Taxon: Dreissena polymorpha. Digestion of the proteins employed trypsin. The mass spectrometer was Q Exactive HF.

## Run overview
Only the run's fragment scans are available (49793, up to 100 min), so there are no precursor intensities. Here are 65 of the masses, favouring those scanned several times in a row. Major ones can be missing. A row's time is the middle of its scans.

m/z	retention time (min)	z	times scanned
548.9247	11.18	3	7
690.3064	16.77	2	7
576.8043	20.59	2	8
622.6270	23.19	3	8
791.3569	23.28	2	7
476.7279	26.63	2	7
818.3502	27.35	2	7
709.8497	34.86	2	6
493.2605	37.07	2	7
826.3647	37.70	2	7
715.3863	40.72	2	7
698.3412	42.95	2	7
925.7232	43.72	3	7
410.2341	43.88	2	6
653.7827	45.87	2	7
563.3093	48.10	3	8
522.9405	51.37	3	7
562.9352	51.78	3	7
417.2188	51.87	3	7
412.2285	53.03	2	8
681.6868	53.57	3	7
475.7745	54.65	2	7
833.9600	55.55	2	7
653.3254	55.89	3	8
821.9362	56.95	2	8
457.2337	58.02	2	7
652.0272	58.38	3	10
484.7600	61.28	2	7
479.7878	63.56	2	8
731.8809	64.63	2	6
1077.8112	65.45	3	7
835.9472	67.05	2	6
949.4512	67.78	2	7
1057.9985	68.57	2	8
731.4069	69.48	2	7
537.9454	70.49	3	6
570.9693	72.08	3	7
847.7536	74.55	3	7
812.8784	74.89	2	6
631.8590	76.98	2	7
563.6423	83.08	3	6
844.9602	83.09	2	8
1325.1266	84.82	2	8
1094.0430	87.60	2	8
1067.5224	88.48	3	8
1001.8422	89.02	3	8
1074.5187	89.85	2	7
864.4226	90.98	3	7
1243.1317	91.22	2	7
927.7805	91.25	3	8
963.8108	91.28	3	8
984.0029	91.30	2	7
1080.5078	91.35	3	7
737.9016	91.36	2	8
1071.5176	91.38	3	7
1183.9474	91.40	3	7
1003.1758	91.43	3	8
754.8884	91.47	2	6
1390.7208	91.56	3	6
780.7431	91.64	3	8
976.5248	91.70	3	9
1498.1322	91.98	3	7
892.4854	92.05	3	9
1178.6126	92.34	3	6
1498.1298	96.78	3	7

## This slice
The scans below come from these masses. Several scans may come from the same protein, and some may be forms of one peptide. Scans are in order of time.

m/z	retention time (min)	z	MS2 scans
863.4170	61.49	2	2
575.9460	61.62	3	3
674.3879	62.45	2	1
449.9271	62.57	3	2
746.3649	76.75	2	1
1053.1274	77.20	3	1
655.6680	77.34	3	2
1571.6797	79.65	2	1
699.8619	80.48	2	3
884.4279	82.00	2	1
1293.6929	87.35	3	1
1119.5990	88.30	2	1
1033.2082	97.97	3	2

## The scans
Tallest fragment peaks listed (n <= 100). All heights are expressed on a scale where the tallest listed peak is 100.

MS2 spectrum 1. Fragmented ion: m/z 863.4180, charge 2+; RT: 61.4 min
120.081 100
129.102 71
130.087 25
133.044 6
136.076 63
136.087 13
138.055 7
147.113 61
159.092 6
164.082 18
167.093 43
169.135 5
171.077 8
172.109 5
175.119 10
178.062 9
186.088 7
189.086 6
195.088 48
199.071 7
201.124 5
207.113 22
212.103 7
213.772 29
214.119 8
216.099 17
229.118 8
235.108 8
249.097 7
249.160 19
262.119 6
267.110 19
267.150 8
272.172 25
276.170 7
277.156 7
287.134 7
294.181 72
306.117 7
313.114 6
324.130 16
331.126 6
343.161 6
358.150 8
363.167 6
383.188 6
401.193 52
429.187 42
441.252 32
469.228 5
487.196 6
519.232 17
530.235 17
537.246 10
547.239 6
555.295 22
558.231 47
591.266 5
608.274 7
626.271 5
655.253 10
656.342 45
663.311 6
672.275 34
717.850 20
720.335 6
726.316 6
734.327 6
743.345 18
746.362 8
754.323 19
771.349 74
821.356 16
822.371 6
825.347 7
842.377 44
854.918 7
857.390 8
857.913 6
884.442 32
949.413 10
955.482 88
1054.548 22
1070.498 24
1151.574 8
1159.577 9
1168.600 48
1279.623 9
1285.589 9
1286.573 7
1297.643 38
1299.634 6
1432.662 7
Interpreted peaks: y1 147.11; y2 294.18; y3 441.25; y4 555.30; y5 656.34; y7 884.44; y9 1054.55; y10 1168.60; y11 1297.64; y12^2+ 717.85; y13^2+ 746.36; b2 235.11; b4 429.19; b5 558.23; b6 672.28; b7 771.35; b8 842.38; b9 955.48; b10 1070.50; b12 1285.59; b13 1432.66; y1-H2O 129.10; y1-NH3 130.09; y2-H2O 276.17; y2-NH3 277.16; y10-NH3 1151.57; y11-H2O 1279.62; b6-NH3 655.25; b7-NH3 754.32; b8-NH3 825.35; b9-H2O^2+ 469.23; a2 207.11; a4 401.19; a5 530.24; a7 743.35; p-NH3^2+ 854.92; int(GH-CO) 167.09; int(GH) 195.09; int(LD-CO) 201.12; int(NV) 214.12; int(TN) 216.10; int(LD) 229.12; int(HE-H2O) 249.10; int(NF) 262.12; int(HE) 267.11; int(GHE-H2O) 306.12; int(DTN-H2O) 313.11; int(GHE) 324.13; int(DTN) 331.13; int(ENV) 343.16; int(YGH) 358.15; int(TNF) 363.17; int(YGHE) 487.20; F immonium 120.08; Y immonium 136.08
Shortlist:
#1 AYGHENVALDTNFFK, probability 0.99

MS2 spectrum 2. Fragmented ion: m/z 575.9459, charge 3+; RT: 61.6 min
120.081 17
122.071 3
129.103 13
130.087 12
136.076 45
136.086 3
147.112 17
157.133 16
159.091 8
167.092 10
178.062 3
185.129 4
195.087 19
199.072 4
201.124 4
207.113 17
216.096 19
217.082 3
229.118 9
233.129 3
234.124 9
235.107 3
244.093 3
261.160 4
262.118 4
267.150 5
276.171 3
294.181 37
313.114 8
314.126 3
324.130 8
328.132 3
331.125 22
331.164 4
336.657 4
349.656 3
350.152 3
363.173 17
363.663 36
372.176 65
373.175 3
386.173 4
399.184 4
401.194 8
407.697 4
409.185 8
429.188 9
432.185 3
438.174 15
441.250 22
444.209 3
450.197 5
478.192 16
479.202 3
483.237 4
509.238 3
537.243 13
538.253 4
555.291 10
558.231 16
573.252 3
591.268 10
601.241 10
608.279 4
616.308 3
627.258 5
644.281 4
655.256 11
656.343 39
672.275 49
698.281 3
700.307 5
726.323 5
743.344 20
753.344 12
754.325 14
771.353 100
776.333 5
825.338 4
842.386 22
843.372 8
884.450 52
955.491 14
Same neutral mass as scan 1, in a different charge state and at about the same time. Shared peaks include scan 1's b7, b8, y1, y2, y3, y4, y5 and y7.
Interpreted peaks: y1 147.11; y2 294.18; y3 441.25; y4 555.29; y5 656.34; y7 884.45; y8 955.49; b2 235.11; b4 429.19; b5 558.23; b6 672.28; b7 771.35; b7^2+ 386.17; b8 842.39; y1-H2O 129.10; y1-NH3 130.09; y2-H2O 276.17; b6-NH3 655.26; b6-NH3^2+ 328.13; b7-H2O 753.34; b7-NH3 754.33; b8-NH3 825.34; a2 207.11; a4 401.19; a6 644.28; a7 743.34; int(AL-CO) 157.13; int(GH-CO) 167.09; int(AL) 185.13; int(GH) 195.09; int(DT-H2O) 199.07; int(LD-CO) 201.12; int(TN) 216.10; int(DT) 217.08; int(LD) 229.12; int(NF-CO) 234.12; int(EN) 244.09; int(NF) 262.12; int(DTN-H2O) 313.11; int(GHE) 324.13; int(DTN) 331.13; int(NFF) 409.19; int(GHEN) 438.17; int(LDTN) 444.21; int(DTNF) 478.19; F immonium 120.08; Y immonium 136.08
Shortlist:
#1 AYGHENVALDTNFFK, probability 0.99

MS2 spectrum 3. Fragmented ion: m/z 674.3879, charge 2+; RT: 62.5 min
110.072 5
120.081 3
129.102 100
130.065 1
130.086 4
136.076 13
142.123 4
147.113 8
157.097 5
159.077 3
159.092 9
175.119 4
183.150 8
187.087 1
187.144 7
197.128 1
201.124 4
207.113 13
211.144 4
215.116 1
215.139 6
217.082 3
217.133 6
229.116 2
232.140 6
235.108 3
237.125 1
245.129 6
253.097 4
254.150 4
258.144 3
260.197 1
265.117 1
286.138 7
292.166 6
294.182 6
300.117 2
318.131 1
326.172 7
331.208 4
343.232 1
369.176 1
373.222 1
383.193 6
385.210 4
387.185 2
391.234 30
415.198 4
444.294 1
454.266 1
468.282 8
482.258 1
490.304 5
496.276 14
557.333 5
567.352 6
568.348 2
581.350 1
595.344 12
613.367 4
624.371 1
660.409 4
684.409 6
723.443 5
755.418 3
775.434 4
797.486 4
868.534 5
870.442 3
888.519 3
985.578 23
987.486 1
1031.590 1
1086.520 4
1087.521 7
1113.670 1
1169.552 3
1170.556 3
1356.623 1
Interpreted peaks: y1 147.11; y2 294.18; y3 391.23; y4 490.30; y6 660.41; y7 775.43; y8 888.52; y9 985.58; y10 1113.67; y10^2+ 557.33; b2 235.11; y1-H2O 129.10; y1-NH3 130.09; y3-H2O 373.22; a2 207.11; int(IDG) 286.14; int(PID) 326.17; int(PIDG) 383.19; int(DGLV) 385.21; int(KPID) 454.27; int(PIDGL) 496.28; int(PIDGLV) 595.34; F immonium 120.08; Y immonium 136.08
Shortlist:
#1 AYKPIDGLVPFK, probability 0.99
Probably mixed in: ITGVEVWM[+15.9949]TDDSSHLVGR [z=3] - y1 175.12; b2 215.14; y2 232.14; y3 331.21; y4 444.29; y5 581.35; y7 755.42; y8 870.44; y10 1086.52

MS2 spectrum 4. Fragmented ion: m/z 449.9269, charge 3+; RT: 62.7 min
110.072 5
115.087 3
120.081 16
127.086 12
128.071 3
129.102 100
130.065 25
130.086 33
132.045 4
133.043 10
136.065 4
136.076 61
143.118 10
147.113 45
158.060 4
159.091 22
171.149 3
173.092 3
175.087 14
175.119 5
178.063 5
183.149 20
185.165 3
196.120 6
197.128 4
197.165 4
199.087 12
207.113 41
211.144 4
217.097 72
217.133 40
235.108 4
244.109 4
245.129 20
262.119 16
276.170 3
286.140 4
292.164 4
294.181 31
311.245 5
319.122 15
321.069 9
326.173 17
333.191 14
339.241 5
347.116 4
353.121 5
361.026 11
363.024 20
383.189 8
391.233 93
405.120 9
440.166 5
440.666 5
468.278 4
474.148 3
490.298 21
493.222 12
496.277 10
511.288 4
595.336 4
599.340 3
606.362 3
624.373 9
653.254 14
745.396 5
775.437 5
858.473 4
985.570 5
The same neutral mass as scan 3, at another charge and at about the same time. The peaks in common include that scan's b2, y1, y2, y3, y4, y7 and y9.
Interpreted peaks: y1 147.11; y2 294.18; y3 391.23; y3^2+ 196.12; y4 490.30; y7 775.44; y9 985.57; b2 235.11; b7 745.40; b8 858.47; y1-H2O 129.10; y1-NH3 130.09; y2-H2O 276.17; b2-H2O 217.10; a2 207.11; int(PI-CO) 183.15; int(VP) 197.13; int(PI) 211.14; int(PF-CO) 217.13; int(PF) 245.13; int(IDG) 286.14; int(YK) 292.16; int(PID) 326.17; int(KPI) 339.24; int(PIDGL) 496.28; F immonium 120.08; Y immonium 136.08
Shortlist:
#1 AYKPIDGLVPFK, probability 0.99

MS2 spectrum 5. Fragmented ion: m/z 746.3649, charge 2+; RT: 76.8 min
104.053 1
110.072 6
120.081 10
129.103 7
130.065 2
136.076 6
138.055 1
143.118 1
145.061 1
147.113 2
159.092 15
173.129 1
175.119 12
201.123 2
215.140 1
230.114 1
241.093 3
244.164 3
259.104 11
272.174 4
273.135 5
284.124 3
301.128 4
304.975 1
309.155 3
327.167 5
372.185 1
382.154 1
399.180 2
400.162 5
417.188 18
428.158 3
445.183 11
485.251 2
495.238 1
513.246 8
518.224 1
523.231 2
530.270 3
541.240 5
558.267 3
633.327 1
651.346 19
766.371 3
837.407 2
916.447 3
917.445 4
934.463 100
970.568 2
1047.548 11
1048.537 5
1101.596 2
Interpreted peaks: y1 175.12; y5 651.35; y6 766.37; y7 837.41; y8 934.46; y9 1047.55; b2 145.06; b3 259.10; b4 445.18; b5 558.27; y8-H2O 916.45; y8-NH3 917.45; b3-H2O 241.09; b4-NH3 428.16; b5-NH3 541.24; a4 417.19; a5 530.27; int(NW-CO) 273.14; int(PAD) 284.12; int(NW) 301.13; int(PADSF) 518.22; F immonium 120.08; W immonium 159.09
Shortlist:
#1 GSNWIPADSFLER, probability 0.99

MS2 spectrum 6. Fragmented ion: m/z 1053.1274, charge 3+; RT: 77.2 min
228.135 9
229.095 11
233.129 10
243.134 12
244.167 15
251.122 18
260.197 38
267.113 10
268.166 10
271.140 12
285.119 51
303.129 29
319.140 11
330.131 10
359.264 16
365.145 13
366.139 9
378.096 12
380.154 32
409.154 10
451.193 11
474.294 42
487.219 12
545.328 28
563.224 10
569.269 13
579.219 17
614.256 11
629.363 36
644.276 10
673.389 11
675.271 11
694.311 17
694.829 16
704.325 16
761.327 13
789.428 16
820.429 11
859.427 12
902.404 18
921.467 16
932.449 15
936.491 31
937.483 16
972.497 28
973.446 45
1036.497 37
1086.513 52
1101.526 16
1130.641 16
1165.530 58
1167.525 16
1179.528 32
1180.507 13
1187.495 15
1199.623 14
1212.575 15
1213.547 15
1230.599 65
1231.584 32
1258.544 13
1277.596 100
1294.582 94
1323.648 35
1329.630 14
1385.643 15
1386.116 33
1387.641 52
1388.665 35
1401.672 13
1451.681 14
Interpreted peaks: y2 260.20; y3 359.26; y4 474.29; y5 545.33; y6 673.39; y7 820.43; y8 921.47; y9 1036.50; y10 1165.53; y11 1294.58; b5 579.22; b10 1187.50; y9-CH4SO 972.50; y21-H2O^2+ 1180.51; b6-NH3 675.27; b7-H2O 761.33; a2 251.12; int(NGV) 271.14; int(FGN) 319.14; int(SYN) 365.15; int(YNM) 409.15
Shortlist:
#1 MFGNELSYNMYGANNGVEEDTM[+15.9949]QADVLK with an M+1 precursor, probability 0.80
#2 MFGNELSYNMYGANN[+0.9840]GVEEDTM[+15.9949]QADVLK, probability 0.10

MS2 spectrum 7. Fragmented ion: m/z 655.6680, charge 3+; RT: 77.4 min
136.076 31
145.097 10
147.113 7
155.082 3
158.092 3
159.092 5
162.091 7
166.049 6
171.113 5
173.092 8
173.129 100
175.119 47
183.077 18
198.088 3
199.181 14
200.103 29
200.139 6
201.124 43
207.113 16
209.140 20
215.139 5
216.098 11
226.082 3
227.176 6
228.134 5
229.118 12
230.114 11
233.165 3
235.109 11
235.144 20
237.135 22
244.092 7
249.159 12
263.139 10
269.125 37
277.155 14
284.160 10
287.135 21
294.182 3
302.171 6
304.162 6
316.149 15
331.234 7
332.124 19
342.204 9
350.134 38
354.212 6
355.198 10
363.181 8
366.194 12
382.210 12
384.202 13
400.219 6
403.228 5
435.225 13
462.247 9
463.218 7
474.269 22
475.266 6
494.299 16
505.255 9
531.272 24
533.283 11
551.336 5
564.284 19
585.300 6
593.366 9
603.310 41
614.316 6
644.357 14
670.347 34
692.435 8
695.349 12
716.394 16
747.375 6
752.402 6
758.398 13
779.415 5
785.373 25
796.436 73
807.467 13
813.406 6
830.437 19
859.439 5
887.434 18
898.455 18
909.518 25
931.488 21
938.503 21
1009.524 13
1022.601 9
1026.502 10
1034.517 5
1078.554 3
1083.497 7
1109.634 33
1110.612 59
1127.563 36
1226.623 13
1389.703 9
Interpreted peaks: y1 175.12; y3 363.18; y4 462.25; y5 533.28; y6 670.35; y7 785.37; y8 898.46; y9 1026.50; y10 1127.56; y10^2+ 564.28; y11 1226.62; y12 1389.70; y12^2+ 695.35; b2 235.11; b3 350.13; b4 463.22; y1-NH3 158.09; y9-NH3^2+ 505.26; b3-H2O 332.12; b16-NH3^2+ 887.43; a2 207.11; a4 435.23; int(AVG) 228.13; int(SDL) 316.15; int(DLI) 342.20; Y immonium 136.08
Shortlist:
#1 FSDLIYVTQIDHAVGMR, probability 0.99
Probably mixed in: HVFFINEFTNIEAVER [z=3] - b2 237.14; y2 304.16; b3 384.20; y3 403.23; y4 474.27; b4 531.27; y5 603.31; b5 644.36; y6 716.39; b6 758.40; y7 830.44; y8 931.49; y9 1078.55

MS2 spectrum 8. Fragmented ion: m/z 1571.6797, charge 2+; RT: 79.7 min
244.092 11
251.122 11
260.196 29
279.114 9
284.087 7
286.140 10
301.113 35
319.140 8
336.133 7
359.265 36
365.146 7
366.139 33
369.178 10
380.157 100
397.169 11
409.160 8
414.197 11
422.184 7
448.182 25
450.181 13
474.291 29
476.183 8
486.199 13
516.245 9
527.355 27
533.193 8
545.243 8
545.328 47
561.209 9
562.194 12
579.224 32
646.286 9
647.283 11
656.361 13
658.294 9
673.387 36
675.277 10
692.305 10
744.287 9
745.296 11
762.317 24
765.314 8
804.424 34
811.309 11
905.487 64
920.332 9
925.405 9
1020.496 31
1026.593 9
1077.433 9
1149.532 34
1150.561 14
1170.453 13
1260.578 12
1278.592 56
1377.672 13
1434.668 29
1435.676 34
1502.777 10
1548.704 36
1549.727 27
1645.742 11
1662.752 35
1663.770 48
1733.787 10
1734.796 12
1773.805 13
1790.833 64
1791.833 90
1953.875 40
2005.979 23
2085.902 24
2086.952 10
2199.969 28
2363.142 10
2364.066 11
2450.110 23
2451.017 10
Interpreted peaks: y2 260.20; y3 359.27; y4 474.29; y5 545.33; y6 673.39; y7 804.42; y8 905.49; y9 1020.50; y10 1149.53; y11 1278.59; y12 1377.67; y13 1434.67; y14 1548.70; y15 1662.75; y16 1733.79; y17 1790.83; y18 1953.88; y20 2199.97; b2 279.11; b3 336.13; b4 450.18; b5 579.22; b6 692.31; y6-NH3 656.36; y11-H2O 1260.58; y15-NH3 1645.74; y17-NH3 1773.81; b5-H2O 561.21; b5-NH3 562.19; b6-NH3 675.28; b7-NH3 762.32; b10-H2O 1170.45; a2 251.12; a4 422.18; int(NE) 244.09; int(GVE) 286.14; int(GNE) 301.11; int(FGN) 319.14; int(GNEL) 414.20; int(FGNE) 448.18; int(DTMQ) 476.18; y13 M+1 1435.68; y16 M+1 1734.80; y17 M+1 1791.83
Shortlist:
#1 MFGNELSYN[+0.9840]MYGANNGVEEDTMQADVLK with an M+1 precursor, probability 0.85
#2 MFGNELSYNMYGANNGVEEDTMQADVLK with an M+2 precursor, probability 0.05

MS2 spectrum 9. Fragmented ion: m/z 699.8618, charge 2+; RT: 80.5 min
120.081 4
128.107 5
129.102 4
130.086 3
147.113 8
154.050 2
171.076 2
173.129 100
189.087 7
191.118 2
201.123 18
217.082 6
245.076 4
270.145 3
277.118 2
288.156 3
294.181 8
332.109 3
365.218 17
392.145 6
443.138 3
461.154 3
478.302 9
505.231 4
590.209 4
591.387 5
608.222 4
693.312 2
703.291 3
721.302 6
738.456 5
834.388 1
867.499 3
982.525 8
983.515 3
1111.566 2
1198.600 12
Interpreted peaks: y1 147.11; y2 294.18; y3 365.22; y4 478.30; y5 591.39; y6 738.46; y7 867.50; y8 982.53; y9 1111.57; y10 1198.60; b2 201.12; b3 288.16; y1-H2O 129.10; y1-NH3 130.09; b3-H2O 270.15; a2 173.13; int(SE-CO) 189.09; int(SE) 217.08; int(ED) 245.08; int(EF) 277.12; int(SED) 332.11; int(DEF) 392.15; int(SEDE) 461.15; int(DEFL) 505.23; F immonium 120.08
Shortlist:
#1 SISEDEFLIAFK, probability 0.99

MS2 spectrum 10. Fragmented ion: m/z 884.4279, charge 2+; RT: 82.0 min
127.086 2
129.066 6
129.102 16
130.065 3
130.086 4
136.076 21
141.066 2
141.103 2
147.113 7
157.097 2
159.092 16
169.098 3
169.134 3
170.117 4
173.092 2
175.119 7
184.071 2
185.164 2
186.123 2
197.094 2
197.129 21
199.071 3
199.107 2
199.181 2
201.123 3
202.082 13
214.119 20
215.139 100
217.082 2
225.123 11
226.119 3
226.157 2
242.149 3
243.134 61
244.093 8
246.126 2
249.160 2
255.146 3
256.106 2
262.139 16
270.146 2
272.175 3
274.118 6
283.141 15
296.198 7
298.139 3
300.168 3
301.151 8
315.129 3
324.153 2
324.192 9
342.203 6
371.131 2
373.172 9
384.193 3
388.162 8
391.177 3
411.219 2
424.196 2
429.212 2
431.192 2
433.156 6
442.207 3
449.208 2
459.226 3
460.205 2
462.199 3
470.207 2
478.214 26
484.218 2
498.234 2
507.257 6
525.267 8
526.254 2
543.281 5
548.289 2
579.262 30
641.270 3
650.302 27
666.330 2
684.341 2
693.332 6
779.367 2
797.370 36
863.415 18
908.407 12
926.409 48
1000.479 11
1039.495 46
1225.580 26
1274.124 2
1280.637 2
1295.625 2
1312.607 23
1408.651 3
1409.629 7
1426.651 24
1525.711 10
Interpreted peaks: y1 147.11; y2 262.14; y4 478.21; y5 579.26; y6 650.30; y7 797.37; y8 926.41; y9 1039.50; y10 1225.58; y11 1312.61; y12 1426.65; y13 1525.71; b2 243.13; b3 342.20; b5 543.28; y1-H2O 129.10; y1-NH3 130.09; y3-H2O 373.17; y4-H2O 460.21; y8-H2O 908.41; y12-H2O 1408.65; y12-NH3 1409.63; b2-H2O 225.12; b3-H2O 324.19; b5-H2O 525.27; b5-NH3 526.25; a2 215.14; int(AT) 173.09; int(NS-H2O) 184.07; int(VN-CO) 186.12; int(SE-H2O) 199.07; int(NS) 202.08; int(VN) 214.12; int(SE) 217.08; int(SW-CO) 246.13; int(SW-H2O) 256.11; int(SW) 274.12; int(VNS-H2O) 283.14; int(VNS) 301.15; int(NSW) 388.16; int(WIE) 429.21; int(TSED) 433.16; W immonium 159.09
Shortlist:
#1 EIVNSWIEFATSEDK, probability 0.99

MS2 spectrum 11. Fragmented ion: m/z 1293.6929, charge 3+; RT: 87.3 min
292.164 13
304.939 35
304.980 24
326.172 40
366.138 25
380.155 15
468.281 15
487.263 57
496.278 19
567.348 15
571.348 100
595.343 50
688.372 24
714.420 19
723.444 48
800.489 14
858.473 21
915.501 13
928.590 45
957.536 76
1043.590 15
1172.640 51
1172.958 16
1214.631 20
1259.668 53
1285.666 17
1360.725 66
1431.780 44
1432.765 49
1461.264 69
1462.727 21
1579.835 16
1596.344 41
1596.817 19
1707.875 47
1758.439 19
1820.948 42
Interpreted peaks: y5 571.35; y7 800.49; y8 928.59; y9 1043.59; y10 1172.64; y11 1259.67; y12 1360.73; y13 1431.78; y15 1707.88; y16 1820.95; y25^2+ 1461.26; y31^2+ 1758.44; b6 688.37; b8 858.47; b9 957.54; int(YK) 292.16; int(PID) 326.17; int(PIDGL) 496.28; int(PIDGLV) 595.34; int(PFKEIV) 714.42
Shortlist:
#1 AYKPIDGLVPFKEIVNSWIEFATSEDKTKPDIVK with an M+1 precursor, probability 0.90

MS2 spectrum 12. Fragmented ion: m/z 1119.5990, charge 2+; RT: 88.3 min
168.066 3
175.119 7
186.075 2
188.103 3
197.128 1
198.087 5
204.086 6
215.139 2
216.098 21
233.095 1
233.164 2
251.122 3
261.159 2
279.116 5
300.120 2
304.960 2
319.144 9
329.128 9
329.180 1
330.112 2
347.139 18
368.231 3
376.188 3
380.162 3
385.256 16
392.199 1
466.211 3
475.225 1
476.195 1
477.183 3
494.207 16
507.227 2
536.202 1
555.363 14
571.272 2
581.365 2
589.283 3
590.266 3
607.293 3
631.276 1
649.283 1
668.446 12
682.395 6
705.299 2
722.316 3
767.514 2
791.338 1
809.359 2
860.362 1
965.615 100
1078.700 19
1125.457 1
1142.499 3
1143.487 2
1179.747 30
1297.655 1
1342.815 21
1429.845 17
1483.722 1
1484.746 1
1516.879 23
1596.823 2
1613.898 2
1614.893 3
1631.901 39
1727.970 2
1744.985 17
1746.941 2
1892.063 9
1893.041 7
Interpreted peaks: y1 175.12; y3 385.26; y5 555.36; y6 668.45; y7 767.51; y9 965.62; y10 1078.70; y11 1179.75; y12 1342.82; y13 1429.85; y14 1516.88; y15 1631.90; y16 1744.99; y17 1892.06; b2 216.10; b3 347.14; b4 494.21; b5 607.29; b6 722.32; y3-NH3 368.23; y15-H2O 1613.90; y16-NH3 1727.97; b2-H2O 198.09; b3-H2O 329.13; b3-NH3 330.11; b4-H2O 476.20; b4-NH3 477.18; b5-H2O 589.28; b5-NH3 590.27; b7-H2O 791.34; a2 188.10; a3 319.14; a4 466.21; int(TI-H2O) 197.13; int(TI) 215.14; int(TM) 233.10; int(FI-CO) 233.16; int(MF-CO) 251.12; int(FI) 261.16; int(MF) 279.12; int(FID) 376.19; int(TMF) 380.16; int(MFI) 392.20; int(MFID) 507.23; int(PTVIGL) 581.37; y15-H2O M+1 1614.89
Shortlist:
#1 NTMFIDSSYTIPTVIGLPLR, probability 0.99

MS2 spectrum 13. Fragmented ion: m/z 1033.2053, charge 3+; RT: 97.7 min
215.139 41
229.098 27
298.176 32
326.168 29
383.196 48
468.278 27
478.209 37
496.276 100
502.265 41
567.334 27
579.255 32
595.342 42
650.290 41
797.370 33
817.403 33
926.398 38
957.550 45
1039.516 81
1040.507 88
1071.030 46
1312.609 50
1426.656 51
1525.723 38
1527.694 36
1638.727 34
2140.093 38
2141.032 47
Interpreted peaks: y4 478.21; y5 579.26; y6 650.29; y7 797.37; y8 926.40; y11 1312.61; y12 1426.66; y13 1525.72; y18 2140.09; b9 957.55; int(PIDG) 383.20; int(PIDGL) 496.28; int(PFKE) 502.27; int(PIDGLV) 595.34
Shortlist:
#1 AYKPIDGLVPFKEIVNSWIEFATSEDK with an M+1 precursor, probability 0.90

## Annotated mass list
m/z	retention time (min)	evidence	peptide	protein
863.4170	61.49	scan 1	AYGHENVALDTNFFK	EF-hand domain-containing protein (A0A9D3YSH6)
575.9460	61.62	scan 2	AYGHENVALDTNFFK	EF-hand domain-containing protein (A0A9D3YSH6)
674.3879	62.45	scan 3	AYKPIDGLVPFK	EF-hand domain-containing protein (A0A9D3YSH6)
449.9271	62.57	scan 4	AYKPIDGLVPFK	EF-hand domain-containing protein (A0A9D3YSH6)
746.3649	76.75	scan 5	GSNWIPADSFLER	beta-mannosidase (A0A9D3YNA2)
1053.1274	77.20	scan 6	MFGNELSYNMYGANNGVEEDTM[+15.9949]QADVLK with an M+1 precursor (uncertain)	Vitellinogen open beta-sheet domain-containing protein (A0A9D4HE49)
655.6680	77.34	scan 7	FSDLIYVTQIDHAVGMR	beta-mannosidase (A0A9D3YNA2)
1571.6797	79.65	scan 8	MFGNELSYN[+0.9840]MYGANNGVEEDTMQADVLK with an M+1 precursor	Vitellinogen open beta-sheet domain-containing protein (A0A9D4HE49)
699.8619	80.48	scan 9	SISEDEFLIAFK	EF-hand domain-containing protein (A0A9D3YSH6)
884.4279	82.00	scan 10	EIVNSWIEFATSEDK	EF-hand domain-containing protein (A0A9D3YSH6)
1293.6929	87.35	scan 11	AYKPIDGLVPFKEIVNSWIEFATSEDKTKPDIVK with an M+1 precursor	EF-hand domain-containing protein (A0A9D3YSH6)
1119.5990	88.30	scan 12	NTMFIDSSYTIPTVIGLPLR	Vitellinogen open beta-sheet domain-containing protein (A0A9D4HE49)
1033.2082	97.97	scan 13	AYKPIDGLVPFKEIVNSWIEFATSEDK with an M+1 precursor	EF-hand domain-containing protein (A0A9D3YSH6)

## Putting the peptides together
- Scans 1, 2, 3, 4, 9, 10, 11 and 13: 6 peptides of EF-hand domain-containing protein (DPMN_065613, A0A9D3YSH6). These scans cover residues 113-173 of its 180 residues.
- Scans 5 and 7: 2 peptides of beta-mannosidase (DPMN_076550, A0A9D3YNA2). These scans cover residues 352-364 and 612-628 of its 923 residues.
- Scans 6, 8 and 12: 2 peptides of Vitellinogen open beta-sheet domain-containing protein (DPMN_105046, A0A9D4HE49). These scans cover residues 3-30 and 48-67 of its 103 residues.